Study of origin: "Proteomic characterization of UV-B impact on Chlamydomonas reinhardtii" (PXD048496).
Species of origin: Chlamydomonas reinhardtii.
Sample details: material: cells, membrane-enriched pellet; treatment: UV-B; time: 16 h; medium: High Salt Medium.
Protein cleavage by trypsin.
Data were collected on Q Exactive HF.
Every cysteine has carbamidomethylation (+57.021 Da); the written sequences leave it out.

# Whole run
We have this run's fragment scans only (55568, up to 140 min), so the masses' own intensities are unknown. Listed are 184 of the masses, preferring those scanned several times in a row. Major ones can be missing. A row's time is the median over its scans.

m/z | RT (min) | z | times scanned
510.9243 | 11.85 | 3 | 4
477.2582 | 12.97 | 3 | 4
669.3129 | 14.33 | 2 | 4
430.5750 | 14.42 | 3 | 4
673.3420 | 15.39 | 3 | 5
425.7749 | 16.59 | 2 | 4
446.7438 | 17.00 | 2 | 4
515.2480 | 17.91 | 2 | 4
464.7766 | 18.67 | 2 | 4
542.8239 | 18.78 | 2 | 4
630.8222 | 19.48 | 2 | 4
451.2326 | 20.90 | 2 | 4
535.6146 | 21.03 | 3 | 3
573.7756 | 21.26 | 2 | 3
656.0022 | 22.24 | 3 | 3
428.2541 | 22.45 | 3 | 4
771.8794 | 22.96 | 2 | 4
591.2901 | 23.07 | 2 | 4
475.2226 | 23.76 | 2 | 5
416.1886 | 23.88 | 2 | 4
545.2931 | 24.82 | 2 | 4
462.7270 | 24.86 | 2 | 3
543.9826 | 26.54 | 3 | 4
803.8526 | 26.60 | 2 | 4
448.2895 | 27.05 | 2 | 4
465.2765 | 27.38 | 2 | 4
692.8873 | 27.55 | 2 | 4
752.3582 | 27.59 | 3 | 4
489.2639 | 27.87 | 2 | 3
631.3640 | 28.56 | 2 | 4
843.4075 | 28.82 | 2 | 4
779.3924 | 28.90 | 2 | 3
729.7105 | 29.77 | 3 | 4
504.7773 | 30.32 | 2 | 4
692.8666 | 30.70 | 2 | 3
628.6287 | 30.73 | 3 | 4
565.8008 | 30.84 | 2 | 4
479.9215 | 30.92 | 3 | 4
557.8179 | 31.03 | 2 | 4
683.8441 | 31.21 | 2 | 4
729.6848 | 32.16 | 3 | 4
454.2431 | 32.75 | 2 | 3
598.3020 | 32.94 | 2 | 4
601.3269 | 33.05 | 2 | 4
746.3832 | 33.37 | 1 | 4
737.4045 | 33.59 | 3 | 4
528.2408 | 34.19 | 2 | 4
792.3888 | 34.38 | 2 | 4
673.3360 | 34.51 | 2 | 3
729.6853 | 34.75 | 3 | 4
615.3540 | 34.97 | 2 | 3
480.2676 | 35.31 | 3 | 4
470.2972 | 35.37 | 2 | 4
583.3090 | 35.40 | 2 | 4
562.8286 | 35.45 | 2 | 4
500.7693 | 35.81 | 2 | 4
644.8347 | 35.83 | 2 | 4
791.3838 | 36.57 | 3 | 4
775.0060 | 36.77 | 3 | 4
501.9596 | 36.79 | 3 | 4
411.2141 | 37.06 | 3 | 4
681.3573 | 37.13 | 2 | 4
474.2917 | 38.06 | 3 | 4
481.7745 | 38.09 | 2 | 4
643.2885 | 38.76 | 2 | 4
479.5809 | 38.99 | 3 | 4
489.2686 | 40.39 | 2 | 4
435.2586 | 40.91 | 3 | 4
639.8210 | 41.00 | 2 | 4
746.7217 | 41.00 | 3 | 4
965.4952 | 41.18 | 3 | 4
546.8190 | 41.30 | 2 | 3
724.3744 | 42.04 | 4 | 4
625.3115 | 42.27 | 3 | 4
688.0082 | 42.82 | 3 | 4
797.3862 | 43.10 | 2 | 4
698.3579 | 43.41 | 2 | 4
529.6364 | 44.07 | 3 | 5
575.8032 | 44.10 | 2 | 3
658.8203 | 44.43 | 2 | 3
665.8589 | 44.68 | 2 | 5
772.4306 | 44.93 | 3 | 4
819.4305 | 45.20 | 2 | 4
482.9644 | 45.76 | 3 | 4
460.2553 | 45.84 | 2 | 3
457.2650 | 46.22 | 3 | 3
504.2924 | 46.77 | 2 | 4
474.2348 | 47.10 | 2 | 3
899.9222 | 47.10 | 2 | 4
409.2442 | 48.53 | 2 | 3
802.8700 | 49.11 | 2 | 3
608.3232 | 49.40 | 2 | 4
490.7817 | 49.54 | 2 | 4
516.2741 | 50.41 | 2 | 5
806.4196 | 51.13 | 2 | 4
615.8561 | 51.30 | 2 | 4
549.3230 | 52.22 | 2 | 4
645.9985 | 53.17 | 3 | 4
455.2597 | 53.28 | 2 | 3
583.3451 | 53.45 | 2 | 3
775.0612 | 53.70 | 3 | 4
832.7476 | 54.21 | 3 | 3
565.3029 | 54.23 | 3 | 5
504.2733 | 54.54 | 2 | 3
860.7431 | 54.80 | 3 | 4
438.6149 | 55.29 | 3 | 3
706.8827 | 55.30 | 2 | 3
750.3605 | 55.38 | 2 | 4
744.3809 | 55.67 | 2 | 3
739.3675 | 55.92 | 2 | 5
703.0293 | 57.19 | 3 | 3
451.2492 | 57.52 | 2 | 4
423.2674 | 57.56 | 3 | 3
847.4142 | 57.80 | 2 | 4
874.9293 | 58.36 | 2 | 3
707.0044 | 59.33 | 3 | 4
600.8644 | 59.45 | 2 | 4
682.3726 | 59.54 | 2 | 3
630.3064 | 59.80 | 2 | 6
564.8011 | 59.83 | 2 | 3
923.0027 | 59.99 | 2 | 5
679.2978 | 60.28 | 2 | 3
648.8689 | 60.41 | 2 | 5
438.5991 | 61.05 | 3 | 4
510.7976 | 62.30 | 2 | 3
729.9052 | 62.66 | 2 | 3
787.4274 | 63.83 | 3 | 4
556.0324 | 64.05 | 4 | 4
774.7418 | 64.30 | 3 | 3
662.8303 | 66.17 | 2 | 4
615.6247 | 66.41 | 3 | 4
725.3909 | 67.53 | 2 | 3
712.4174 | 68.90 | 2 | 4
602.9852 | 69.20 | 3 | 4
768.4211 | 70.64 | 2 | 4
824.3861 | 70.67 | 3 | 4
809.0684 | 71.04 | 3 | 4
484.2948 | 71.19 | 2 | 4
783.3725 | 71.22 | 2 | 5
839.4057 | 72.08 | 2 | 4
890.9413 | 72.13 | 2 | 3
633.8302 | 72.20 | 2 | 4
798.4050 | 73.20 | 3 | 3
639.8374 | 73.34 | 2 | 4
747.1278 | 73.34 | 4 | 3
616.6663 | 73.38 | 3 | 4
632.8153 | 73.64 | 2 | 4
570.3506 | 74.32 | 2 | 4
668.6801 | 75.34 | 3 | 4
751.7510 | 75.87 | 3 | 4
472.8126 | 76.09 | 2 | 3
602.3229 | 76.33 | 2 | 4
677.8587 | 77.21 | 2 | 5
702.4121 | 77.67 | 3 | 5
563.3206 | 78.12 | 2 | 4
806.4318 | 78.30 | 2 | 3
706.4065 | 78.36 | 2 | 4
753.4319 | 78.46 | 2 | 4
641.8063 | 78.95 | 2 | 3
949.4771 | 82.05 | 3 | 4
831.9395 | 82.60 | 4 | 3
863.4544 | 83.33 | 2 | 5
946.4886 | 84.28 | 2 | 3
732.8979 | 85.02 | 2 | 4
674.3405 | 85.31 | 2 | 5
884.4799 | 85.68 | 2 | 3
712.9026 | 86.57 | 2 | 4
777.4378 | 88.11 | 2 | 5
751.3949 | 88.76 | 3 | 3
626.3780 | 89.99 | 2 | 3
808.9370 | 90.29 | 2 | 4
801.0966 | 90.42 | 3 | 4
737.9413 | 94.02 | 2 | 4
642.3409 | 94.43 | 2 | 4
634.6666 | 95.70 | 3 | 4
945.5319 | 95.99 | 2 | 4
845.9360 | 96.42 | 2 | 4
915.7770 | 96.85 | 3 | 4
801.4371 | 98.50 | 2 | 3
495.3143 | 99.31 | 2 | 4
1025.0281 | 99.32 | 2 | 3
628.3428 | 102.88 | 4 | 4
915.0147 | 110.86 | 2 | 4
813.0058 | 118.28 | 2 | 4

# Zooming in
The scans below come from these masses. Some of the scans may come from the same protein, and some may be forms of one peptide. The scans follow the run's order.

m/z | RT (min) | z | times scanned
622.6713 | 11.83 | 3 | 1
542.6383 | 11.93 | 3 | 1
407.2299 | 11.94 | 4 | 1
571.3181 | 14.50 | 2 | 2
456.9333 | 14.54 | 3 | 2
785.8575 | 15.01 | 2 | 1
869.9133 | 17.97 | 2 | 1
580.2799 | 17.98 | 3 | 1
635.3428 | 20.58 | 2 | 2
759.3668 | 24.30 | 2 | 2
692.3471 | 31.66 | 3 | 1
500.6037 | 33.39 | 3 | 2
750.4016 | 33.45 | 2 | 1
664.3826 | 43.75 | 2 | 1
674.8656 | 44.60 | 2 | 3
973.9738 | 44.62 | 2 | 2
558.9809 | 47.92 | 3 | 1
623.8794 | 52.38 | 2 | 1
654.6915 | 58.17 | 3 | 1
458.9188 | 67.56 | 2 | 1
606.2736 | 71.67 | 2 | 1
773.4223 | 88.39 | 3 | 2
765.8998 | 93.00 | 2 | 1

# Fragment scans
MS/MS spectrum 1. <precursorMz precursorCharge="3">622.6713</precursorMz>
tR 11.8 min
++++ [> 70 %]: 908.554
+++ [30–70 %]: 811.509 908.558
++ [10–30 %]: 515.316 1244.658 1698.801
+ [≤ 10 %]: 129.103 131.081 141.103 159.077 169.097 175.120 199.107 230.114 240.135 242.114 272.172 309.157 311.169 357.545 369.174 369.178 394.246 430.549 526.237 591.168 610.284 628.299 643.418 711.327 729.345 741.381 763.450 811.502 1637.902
Assigned peaks: y1-H2O = 129.10; a2 = 131.08; b2 = 159.08; b3 = 230.11; b4-H2O = 309.16; y5 = 515.32; y6 = 643.42; y8 = 811.50; y9 = 908.56
Proposed peptide: SAAPAAETSATPPAKPATVK [very likely, 90%]
Protein: Uncharacterized protein (CHLRE_12g490950v5, A0A2K3D240)

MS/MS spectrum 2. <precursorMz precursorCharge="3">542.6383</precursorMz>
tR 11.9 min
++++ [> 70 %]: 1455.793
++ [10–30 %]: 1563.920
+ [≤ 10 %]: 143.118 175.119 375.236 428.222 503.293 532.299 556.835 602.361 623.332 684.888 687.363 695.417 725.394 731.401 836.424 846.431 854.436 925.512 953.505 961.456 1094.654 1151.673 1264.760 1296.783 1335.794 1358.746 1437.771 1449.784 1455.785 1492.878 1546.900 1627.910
Assigned peaks: a2 = 143.12; y1 = 175.12; y3 = 375.24; y4 = 503.29; y5 = 602.36; y10 2+ = 623.33; int(PIRKDD) = 725.39; y6 = 731.40; y7 = 846.43; y8 = 961.46; y11 = 1358.75; y12-H2O = 1437.77; y12 = 1455.79
Proposed peptide: AVPIRKDDEVQVTR [near certain, 99%]
Protein: Uncharacterized protein (CHLRE_01g040000v5, A8HMG7)

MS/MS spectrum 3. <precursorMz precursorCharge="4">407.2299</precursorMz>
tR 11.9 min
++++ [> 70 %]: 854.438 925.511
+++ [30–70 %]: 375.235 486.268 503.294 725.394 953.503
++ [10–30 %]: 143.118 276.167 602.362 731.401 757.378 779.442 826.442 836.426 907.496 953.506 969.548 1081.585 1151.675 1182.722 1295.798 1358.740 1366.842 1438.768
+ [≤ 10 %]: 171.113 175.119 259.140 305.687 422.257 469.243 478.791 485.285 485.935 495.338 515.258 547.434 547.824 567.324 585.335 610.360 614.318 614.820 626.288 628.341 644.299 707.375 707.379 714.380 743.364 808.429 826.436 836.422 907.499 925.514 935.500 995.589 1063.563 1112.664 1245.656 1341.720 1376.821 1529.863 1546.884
The same neutral mass as scan 2, at another charge and at about the same time. Shared peaks include that scan's y1, y3, y4, y5, y6 and y11.
Assigned peaks: a2 = 143.12; b2 = 171.11; y1 = 175.12; y2-NH3 = 259.14; y2 = 276.17; y3 = 375.24; y4-H2O = 485.29; y12 3+ = 485.94; y4-NH3 = 486.27; int(PIRK) = 495.34; y4 = 503.29; int(RKDD) = 515.26; y5-NH3 = 585.34; y5 = 602.36; y10-NH3 2+ = 614.82; y6-NH3 = 714.38; int(PIRKDD) = 725.39; y6 = 731.40; y10 = 1245.66; y11-NH3 = 1341.72; y11 = 1358.74; y12-NH3 = 1438.77
Proposed peptide: AVPIRKDDEVQVTR [near certain, 99%]
Protein: Uncharacterized protein (CHLRE_01g040000v5, A8HMG7)

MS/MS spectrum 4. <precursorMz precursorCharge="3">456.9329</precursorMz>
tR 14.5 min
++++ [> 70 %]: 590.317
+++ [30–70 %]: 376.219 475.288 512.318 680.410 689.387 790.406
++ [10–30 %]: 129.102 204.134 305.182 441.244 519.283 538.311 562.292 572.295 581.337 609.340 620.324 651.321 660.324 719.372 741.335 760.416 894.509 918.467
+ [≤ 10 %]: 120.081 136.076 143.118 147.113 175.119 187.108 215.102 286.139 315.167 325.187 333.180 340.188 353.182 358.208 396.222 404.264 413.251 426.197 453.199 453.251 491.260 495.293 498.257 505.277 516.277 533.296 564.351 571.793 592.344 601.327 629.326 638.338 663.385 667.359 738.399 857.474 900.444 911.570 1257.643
Assigned peaks: y1-H2O = 129.10; y1 = 147.11; y2-NH3 = 187.11; y2 = 204.13; int(VD) = 215.10; int(AVD) = 286.14; y3 = 305.18; y4-H2O = 358.21; y4 = 376.22; int(KVNA) = 413.25; y5 = 475.29; b5-NH3 = 495.29; b5 = 512.32; y6 = 590.32; b6-NH3 = 592.34; b7-NH3 = 663.39; b7 = 680.41; y7 = 689.39; y8 = 760.42; y9 = 857.47; b9 = 894.51
Proposed peptide: VKVNAPAVDVATGK [near certain, 99%]
Protein: Uncharacterized protein (CHLRE_02g105650v5, A0A2K3E2M0)

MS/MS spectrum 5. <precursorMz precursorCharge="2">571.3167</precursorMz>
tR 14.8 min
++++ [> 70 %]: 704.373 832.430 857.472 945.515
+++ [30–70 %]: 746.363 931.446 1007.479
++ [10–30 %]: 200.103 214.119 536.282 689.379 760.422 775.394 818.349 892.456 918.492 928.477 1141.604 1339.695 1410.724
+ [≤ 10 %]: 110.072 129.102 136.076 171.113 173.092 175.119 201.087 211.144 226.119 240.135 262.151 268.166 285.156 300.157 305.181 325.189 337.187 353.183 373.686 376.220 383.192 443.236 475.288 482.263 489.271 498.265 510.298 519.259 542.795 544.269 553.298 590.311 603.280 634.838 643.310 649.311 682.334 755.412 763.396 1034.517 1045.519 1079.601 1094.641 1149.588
Against scan 4, the neutral mass is about 227.16 Da lighter. The peaks in common include scan 4's y3, y4, y5, y6, y7, y8 and y9. Moved by the same mass: that scan's b5 to 285.16 (b3 here).
Assigned peaks: y1-H2O = 129.10; b2 = 214.12; b3 = 285.16; y3 = 305.18; y4 = 376.22; y5 = 475.29; y6 = 590.31; y7 = 689.38; y8 = 760.42; y9 = 857.47
Proposed peptide: VNAPAVDVATGK [near certain, 99%]
Protein: Uncharacterized protein (CHLRE_02g105650v5, A0A2K3E2M0)

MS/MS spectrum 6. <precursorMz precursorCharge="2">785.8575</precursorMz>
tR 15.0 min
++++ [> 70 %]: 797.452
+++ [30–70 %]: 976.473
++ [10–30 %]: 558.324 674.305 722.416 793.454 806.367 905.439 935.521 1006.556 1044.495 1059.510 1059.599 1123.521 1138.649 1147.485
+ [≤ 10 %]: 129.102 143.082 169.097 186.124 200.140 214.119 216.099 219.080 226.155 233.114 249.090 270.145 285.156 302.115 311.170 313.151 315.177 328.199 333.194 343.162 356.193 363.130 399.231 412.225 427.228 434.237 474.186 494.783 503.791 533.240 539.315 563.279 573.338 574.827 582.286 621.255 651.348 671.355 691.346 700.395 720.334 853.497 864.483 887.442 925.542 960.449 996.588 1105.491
Assigned peaks: b2-NH3 = 169.10; b2 = 186.12; y2 = 233.11; b3-H2O = 315.18; b3 = 333.19; int(QDV) = 343.16; b4 = 434.24; int(TEQD) = 474.19; b5 = 563.28; b6-NH3 = 674.31; b6 = 691.35; b7 = 806.37; b8-H2O = 887.44; b8 = 905.44; b9 = 976.47; b10-CH4SO = 1059.51; b10-H2O = 1105.49; b10 = 1123.52
Proposed peptide: GKFTEQDVAM(ox)TNVD [near certain, 99%]
Protein: Uncharacterized protein (CHLRE_01g040000v5, A8HMG7)

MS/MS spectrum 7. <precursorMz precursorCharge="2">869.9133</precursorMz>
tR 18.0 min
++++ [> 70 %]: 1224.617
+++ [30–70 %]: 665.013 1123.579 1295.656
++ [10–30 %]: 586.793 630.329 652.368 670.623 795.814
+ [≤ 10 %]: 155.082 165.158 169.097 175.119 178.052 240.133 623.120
Assigned peaks: y1 = 175.12; y10 = 1123.58; y11 = 1224.62; y12 = 1295.66
Proposed peptide: GAADEATSDALAKEYAR [very likely, 90%]
Protein: Uncharacterized protein (CHLRE_13g581600v5, A8HTX7)

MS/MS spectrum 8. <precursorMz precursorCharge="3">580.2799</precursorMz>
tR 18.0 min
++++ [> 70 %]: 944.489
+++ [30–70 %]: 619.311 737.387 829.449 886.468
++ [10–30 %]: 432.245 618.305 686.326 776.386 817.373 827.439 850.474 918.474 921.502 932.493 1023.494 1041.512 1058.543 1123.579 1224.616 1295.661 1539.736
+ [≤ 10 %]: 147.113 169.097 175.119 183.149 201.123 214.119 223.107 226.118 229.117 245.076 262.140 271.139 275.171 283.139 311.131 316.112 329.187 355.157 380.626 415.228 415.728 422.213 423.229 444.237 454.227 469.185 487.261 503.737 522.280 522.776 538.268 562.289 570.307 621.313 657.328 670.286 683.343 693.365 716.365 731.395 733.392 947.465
Same neutral mass as scan 7, at another charge and at about the same time. Recurring here: scan 7's y1, y10, y11 and y12.
Assigned peaks: y1 = 175.12; y4 = 538.27; y10 2+ = 562.29; y6 = 737.39; y7 = 850.47; y8 = 921.50; y10 = 1123.58; y11 = 1224.62; y12 = 1295.66; y14 = 1539.74
Proposed peptide: GAADEATSDALAKEYAR [near certain, 99%]
Protein: Uncharacterized protein (CHLRE_13g581600v5, A8HTX7)

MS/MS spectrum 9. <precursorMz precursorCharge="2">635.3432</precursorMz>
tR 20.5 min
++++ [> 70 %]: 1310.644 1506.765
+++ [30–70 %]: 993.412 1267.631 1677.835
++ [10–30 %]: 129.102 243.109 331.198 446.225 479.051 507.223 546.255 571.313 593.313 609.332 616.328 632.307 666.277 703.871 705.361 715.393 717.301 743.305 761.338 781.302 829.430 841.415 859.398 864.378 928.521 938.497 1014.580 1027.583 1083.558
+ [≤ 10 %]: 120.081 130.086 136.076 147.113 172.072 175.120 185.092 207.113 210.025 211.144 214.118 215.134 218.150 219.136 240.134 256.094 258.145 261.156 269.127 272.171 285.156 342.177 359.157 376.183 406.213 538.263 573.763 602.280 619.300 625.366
Assigned peaks: y1-H2O = 129.10; y1-NH3 = 130.09; y1 = 147.11; b2 = 172.07; b3 = 243.11; y3 = 331.20; b4 = 342.18; y4 = 446.23; b6-NH3 = 538.26; y6 = 616.33; y7 = 715.39; y10 = 1027.58
Proposed peptide: NGAVVNVGIDPSK [near certain, 99%]
Protein: Uncharacterized protein (CHLRE_01g040000v5, A8HMG7)

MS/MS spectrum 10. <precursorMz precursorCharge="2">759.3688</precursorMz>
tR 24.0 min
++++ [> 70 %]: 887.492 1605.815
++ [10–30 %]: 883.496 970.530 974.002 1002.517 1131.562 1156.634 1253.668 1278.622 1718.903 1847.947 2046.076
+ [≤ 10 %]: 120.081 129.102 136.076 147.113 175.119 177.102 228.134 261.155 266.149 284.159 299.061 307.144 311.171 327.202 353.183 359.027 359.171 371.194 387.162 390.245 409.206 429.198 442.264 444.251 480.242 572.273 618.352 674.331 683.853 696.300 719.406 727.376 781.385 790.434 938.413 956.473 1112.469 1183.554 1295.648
Assigned peaks: F immonium = 120.08; y1 = 175.12; a4 = 359.17; b4 = 387.16; y3 = 390.25; y8 2+ = 444.25; y5 = 618.35; y6 = 719.41; y7 = 790.43; y8 = 887.49; y9 = 1002.52; y10 = 1131.56; y11 = 1278.62
Proposed peptide: (pyro)-QAGFEDPATEVSKR [near certain, 99%]
Protein: Uncharacterized protein (CHLRE_13g581600v5, A8HTX7)

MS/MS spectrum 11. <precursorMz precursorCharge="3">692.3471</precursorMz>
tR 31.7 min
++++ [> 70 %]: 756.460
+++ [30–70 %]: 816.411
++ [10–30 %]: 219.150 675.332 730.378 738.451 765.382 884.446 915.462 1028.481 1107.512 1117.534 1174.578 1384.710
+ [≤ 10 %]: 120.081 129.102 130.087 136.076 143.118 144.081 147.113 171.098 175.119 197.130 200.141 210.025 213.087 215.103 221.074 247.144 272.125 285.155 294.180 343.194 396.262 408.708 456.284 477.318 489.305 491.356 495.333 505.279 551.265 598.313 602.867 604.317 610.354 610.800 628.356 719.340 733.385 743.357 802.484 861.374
Assigned peaks: y1-H2O = 129.10; y1-NH3 = 130.09; Y immonium = 136.08; y1 = 147.11; int(AEA) = 272.13; b3 = 343.19; y8 2+ = 408.71; b4 = 456.28; b6 = 733.39; y8 = 816.41; y10 = 1028.48
Proposed peptide: KDVLYNLSNPDPDAEASVK [very likely, 90%]
Protein: Uncharacterized protein (CHLRE_13g581600v5, A8HTX7)

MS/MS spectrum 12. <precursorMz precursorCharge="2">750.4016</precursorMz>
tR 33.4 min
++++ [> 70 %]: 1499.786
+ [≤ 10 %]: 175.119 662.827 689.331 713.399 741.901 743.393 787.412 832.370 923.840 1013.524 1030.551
Assigned peaks: y1 = 175.12; b6 = 713.40; p-NH3 2+ = 741.90; y6 = 787.41; y8-NH3 = 1013.52; y8 = 1030.55
Proposed peptide: INLESRPWISER [very likely, 90%]
Protein: 30S ribosomal protein 3, chloroplastic (CHLRE_02g083950v5, A8I8A3)

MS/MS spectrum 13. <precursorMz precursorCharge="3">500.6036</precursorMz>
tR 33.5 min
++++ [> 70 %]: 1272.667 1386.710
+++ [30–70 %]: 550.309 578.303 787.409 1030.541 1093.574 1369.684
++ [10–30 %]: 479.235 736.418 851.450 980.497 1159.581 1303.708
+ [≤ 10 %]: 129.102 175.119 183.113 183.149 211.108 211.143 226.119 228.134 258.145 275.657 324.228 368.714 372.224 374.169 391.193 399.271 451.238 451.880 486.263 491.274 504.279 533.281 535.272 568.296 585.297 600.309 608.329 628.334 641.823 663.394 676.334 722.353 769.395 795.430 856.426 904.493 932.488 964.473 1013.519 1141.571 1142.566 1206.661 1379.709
The same neutral mass as scan 12, in a different charge state and at about the same time. Shared peaks include that scan's y1, y6 and y8.
Assigned peaks: y1 = 175.12; b2-NH3 = 211.11; b2 = 228.13; y3-NH3 = 374.17; y3 = 391.19; y4-H2O = 486.26; y4 = 504.28; y6-H2O = 769.40; y6 = 787.41; y8-NH3 = 1013.52; y8 = 1030.54; y9-H2O = 1141.57; y9-NH3 = 1142.57; y9 = 1159.58; y10 = 1272.67; y11-NH3 = 1369.68; y11 = 1386.71
Proposed peptide: INLESRPWISER [near certain, 99%]
Protein: 30S ribosomal protein 3, chloroplastic (CHLRE_02g083950v5, A8I8A3)

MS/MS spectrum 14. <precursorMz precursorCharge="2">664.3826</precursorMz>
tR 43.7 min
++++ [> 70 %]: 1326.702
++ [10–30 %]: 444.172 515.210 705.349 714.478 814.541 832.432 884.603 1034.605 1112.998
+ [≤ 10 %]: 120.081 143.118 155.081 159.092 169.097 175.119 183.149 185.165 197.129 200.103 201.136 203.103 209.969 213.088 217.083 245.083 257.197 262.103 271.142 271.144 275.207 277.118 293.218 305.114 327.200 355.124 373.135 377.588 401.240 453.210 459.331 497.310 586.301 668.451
Assigned peaks: a2 = 217.08; y2-H2O = 257.20; int(QAA) = 271.14; y2 = 275.21; int(LAAA) = 327.20; b3-H2O = 355.12; b3 = 373.14; b4 = 444.17; y4 = 459.33; b5 = 515.21; y9 = 884.60
Proposed peptide: (fo)-SEQAAVLAAAIKK [very likely, 85%]
Protein: Uncharacterized protein (CHLRE_13g581600v5, A8HTX7)

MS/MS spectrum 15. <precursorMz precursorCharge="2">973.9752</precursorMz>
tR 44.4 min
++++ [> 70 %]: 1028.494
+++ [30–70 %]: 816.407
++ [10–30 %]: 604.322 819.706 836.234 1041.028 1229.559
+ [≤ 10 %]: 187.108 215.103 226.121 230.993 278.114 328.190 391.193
Assigned peaks: a2 = 187.11; b2 = 215.10; int(YN) = 278.11; b3 = 328.19; y6 = 604.32; y8 = 816.41; y10 = 1028.49; y12 = 1229.56
Proposed peptide: DVLYNLSNPDPDAEASVK [very likely, 90%]
Protein: Uncharacterized protein (CHLRE_13g581600v5, A8HTX7)

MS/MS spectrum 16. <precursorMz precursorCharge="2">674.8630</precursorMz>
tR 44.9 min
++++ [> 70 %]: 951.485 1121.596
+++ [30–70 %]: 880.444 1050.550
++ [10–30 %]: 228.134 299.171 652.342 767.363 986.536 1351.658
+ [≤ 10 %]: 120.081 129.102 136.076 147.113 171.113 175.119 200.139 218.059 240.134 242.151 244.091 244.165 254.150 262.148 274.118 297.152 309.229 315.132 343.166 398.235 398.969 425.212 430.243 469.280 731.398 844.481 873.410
Assigned peaks: Y immonium = 136.08; int(AV) = 171.11; y1 = 175.12; a2 = 200.14; b2 = 228.13; int(AVA) = 242.15; int(DQ) = 244.09; y2 = 262.15; b3 = 299.17; b4 = 398.24; y3 = 425.21; b5 = 469.28; y5 = 652.34; y6 = 767.36; y7 = 880.44; y8 = 951.49; y9 = 1050.55; y10 = 1121.60
Proposed peptide: NLAVAIDQVYSR [near certain, 99%]
Protein: 30S ribosomal protein 3, chloroplastic (CHLRE_02g083950v5, A8I8A3)

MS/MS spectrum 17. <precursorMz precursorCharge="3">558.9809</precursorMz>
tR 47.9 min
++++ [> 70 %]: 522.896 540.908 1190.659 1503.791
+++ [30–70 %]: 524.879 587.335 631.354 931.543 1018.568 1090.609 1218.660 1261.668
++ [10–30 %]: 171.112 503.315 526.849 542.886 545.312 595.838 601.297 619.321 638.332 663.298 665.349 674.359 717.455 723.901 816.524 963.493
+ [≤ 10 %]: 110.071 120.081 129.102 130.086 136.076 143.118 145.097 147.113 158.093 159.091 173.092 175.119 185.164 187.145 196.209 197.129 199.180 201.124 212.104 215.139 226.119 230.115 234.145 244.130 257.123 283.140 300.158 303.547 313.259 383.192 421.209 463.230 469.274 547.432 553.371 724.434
Assigned peaks: y1-H2O = 129.10; y1-NH3 = 130.09; a2 = 143.12; y1 = 147.11; b2 = 171.11; int(GAT-H2O) = 212.10; int(ATA-H2O) = 226.12; int(GAT) = 230.12; y2 = 234.15; int(ATA) = 244.13; y10 2+ = 545.31; y11 2+ = 595.84; y12 2+ = 631.35; y6 = 717.46; y7 = 816.52; y9 = 1018.57; y11 = 1190.66
Proposed peptide: LGATAATADSVKELLSK [near certain, 98%]
Protein: Uncharacterized protein (CHLRE_13g581600v5, A8HTX7)

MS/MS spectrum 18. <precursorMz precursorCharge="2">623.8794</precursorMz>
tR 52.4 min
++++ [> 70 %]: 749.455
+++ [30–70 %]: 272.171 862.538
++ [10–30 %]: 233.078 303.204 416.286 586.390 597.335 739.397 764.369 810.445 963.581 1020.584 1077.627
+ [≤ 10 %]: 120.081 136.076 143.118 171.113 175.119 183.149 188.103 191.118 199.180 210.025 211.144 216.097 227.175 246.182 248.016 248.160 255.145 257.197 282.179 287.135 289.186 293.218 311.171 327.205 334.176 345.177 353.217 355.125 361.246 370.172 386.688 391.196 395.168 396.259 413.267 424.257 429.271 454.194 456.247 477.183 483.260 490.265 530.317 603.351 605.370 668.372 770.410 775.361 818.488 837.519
Assigned peaks: y1 = 175.12; a2 = 199.18; b2 = 227.18; y2-NH3 = 255.15; y2 = 272.17; int(PLA) = 282.18; int(AAAP) = 311.17; int(LAAA) = 327.21; int(PLAA) = 353.22; y3-NH3 = 370.17; int(PLAAA) = 424.26; y4-NH3 = 483.26; y5 = 597.34; y6 = 668.37; y8 = 810.45; y10 = 1020.58
Proposed peptide: ILPLAAAPLDPR [near certain, 99%]
Protein: thiamine phosphate synthase (CHLRE_08g365600v5, A0A2K3DGU0)

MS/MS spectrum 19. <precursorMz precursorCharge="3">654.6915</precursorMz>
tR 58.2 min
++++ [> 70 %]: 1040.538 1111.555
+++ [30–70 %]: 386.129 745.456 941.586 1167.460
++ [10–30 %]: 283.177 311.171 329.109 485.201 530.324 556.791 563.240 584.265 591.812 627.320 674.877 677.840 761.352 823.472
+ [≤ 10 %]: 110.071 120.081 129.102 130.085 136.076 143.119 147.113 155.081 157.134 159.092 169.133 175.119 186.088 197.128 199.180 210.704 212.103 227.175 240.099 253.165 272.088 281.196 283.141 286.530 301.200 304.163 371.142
Assigned peaks: H immonium = 110.07; int(PG) = 155.08; a2 = 157.13; y1 = 175.12; int(LL-CO) = 199.18; int(PGG) = 212.10; int(LL) = 227.18; y2 = 304.16; int(PGGV) = 311.17; y4 = 530.32; y11 2+ = 591.81; y12 2+ = 627.32; y13 2+ = 677.84; y7 = 823.47; y9 = 1040.54; y10 = 1111.56
Proposed peptide: LAPGGVLTAAAGCGHVLLER [very likely, 90%]
Protein: Saccharopine dehydrogenase NADP binding domain-containing protein (CHLRE_06g277100v5, A0A2K3DNQ6)

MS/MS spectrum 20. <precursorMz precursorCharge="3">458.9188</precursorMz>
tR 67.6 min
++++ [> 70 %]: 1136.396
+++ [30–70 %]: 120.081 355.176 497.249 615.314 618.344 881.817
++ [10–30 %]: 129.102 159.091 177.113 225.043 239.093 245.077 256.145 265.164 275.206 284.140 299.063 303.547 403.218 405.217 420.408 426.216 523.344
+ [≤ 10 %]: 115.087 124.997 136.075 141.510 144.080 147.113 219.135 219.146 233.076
Assigned peaks: F immonium = 120.08; y1-H2O = 129.10; y1 = 147.11; W immonium = 159.09; a2 = 256.15; y2 = 275.21; b2 = 284.14; b3 = 355.18; b4 = 426.22; b5 = 497.25; y5 = 618.34
Proposed peptide: PWAAAFLEDVKK [near certain, 99%]
Protein: Uncharacterized protein (CHLRE_13g581600v5, A8HTX7)

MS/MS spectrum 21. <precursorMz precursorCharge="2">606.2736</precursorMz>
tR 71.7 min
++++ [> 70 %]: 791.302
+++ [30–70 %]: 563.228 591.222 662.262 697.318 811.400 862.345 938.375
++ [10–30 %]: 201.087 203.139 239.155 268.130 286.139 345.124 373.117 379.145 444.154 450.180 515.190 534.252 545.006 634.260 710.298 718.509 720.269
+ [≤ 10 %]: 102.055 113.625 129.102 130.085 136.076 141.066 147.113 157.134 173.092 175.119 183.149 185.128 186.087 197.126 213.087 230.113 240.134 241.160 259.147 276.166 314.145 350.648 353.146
Assigned peaks: E immonium = 102.06; a2 = 173.09; y2-H2O = 185.13; b2 = 201.09; y2 = 203.14; int(PDC) = 373.12; int(CAF) = 379.15; int(PDCA) = 444.15; int(CAFA) = 450.18; int(PDCAF) = 591.22; int(PDCAFA) = 662.26; b6 = 720.27; b7 = 791.30; b8 = 938.38
Proposed peptide: AEFPDCAFAIA [near certain, 98%]
Protein: 30S ribosomal protein 3, chloroplastic (CHLRE_02g083950v5, A8I8A3)

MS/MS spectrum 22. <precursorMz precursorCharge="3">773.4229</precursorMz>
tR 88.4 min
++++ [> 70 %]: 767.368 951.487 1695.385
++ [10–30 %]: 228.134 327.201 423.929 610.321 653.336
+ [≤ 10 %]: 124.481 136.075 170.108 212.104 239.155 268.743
Assigned peaks: Y immonium = 136.08; b2 = 228.13; b3 = 327.20; y6 = 767.37; y8 = 951.49
Proposed peptide: LNVLWTDKNLAVAIDQVYSR [toss-up, 60%]
Protein: 30S ribosomal protein 3, chloroplastic (CHLRE_02g083950v5, A8I8A3), if the peptide is right

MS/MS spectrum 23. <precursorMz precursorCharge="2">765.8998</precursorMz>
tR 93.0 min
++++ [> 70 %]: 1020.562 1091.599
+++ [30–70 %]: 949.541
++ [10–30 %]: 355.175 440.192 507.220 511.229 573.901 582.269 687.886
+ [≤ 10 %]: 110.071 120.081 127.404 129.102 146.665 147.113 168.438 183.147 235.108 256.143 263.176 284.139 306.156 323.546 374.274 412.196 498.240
Assigned peaks: F immonium = 120.08; y1-H2O = 129.10; y1 = 147.11; int(PW-CO) = 256.14; int(PW) = 284.14; int(APW) = 355.18; y3 = 374.27; a4 = 412.20; b4 = 440.19; b5 = 511.23; b6 = 582.27; y12 2+ = 687.89; y8 = 949.54; y9 = 1020.56; y10 = 1091.60
Proposed peptide: (fo)-GAPWAAAFLEDVKK [toss-up, 40%]
Protein: Uncharacterized protein (CHLRE_13g581600v5, A8HTX7), if the peptide is right

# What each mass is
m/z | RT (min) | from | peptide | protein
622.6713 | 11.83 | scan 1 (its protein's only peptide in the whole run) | SAAPAAETSATPPAKPATVK | Uncharacterized protein (A0A2K3D240) (rests on one peptide)
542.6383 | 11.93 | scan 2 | AVPIRKDDEVQVTR | Uncharacterized protein (A8HMG7)
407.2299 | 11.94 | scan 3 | AVPIRKDDEVQVTR | Uncharacterized protein (A8HMG7)
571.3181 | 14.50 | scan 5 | VNAPAVDVATGK | Uncharacterized protein (A0A2K3E2M0)
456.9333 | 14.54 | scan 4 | VKVNAPAVDVATGK | Uncharacterized protein (A0A2K3E2M0)
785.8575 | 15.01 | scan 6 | GKFTEQDVAM(ox)TNVD | Uncharacterized protein (A8HMG7)
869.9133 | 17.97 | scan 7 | GAADEATSDALAKEYAR | Uncharacterized protein (A8HTX7)
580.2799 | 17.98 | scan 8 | GAADEATSDALAKEYAR | Uncharacterized protein (A8HTX7)
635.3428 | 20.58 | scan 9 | NGAVVNVGIDPSK | Uncharacterized protein (A8HMG7)
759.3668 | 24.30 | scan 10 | (pyro)-QAGFEDPATEVSKR | Uncharacterized protein (A8HTX7)
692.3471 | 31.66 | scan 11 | KDVLYNLSNPDPDAEASVK | Uncharacterized protein (A8HTX7)
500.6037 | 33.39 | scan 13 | INLESRPWISER | 30S ribosomal protein 3, chloroplastic (A8I8A3)
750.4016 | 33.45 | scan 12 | INLESRPWISER | 30S ribosomal protein 3, chloroplastic (A8I8A3)
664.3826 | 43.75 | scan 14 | (fo)-SEQAAVLAAAIKK | Uncharacterized protein (A8HTX7)
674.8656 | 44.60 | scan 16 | NLAVAIDQVYSR | 30S ribosomal protein 3, chloroplastic (A8I8A3)
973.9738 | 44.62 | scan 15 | DVLYNLSNPDPDAEASVK | Uncharacterized protein (A8HTX7)
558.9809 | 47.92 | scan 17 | LGATAATADSVKELLSK | Uncharacterized protein (A8HTX7)
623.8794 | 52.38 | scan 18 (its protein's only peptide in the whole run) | ILPLAAAPLDPR | thiamine phosphate synthase (A0A2K3DGU0) (rests on one peptide)
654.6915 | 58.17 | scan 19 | LAPGGVLTAAAGCGHVLLER | Saccharopine dehydrogenase NADP binding domain-containing protein (A0A2K3DNQ6)
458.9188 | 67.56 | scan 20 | PWAAAFLEDVKK | Uncharacterized protein (A8HTX7)
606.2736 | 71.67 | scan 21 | AEFPDCAFAIA | 30S ribosomal protein 3, chloroplastic (A8I8A3)
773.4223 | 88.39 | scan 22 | LNVLWTDKNLAVAIDQVYSR (uncertain) | 30S ribosomal protein 3, chloroplastic (A8I8A3), if the peptide is right
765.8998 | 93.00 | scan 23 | (fo)-GAPWAAAFLEDVKK (only a guess) | Uncharacterized protein (A8HTX7), if the peptide is right

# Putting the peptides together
- Scans 2, 3, 6 and 9: 3 peptides of Uncharacterized protein (CHLRE_01g040000v5, A8HMG7). These scans cover residues 46-59, 90-102 and 132-145 of its 145 residues.
- Scans 4 and 5: 2 peptides of Uncharacterized protein (CHLRE_02g105650v5, A0A2K3E2M0). These scans cover residues 80-93 of its 175 residues.
- Scans 7, 8, 10, 11, 14, 15, 17 and 20: 7 peptides of Uncharacterized protein (CHLRE_13g581600v5, A8HTX7). These scans cover residues 37-55, 126-156, 220-236, 274-286 and 294-305 of its 325 residues. Scan 23 may belong here too.
- Scans 12, 13, 16 and 21: 3 peptides of 30S ribosomal protein 3, chloroplastic (CHLRE_02g083950v5, A8I8A3). These scans cover residues 213-224, 247-258 and 288-298 of its 298 residues. Scan 22 may belong here too.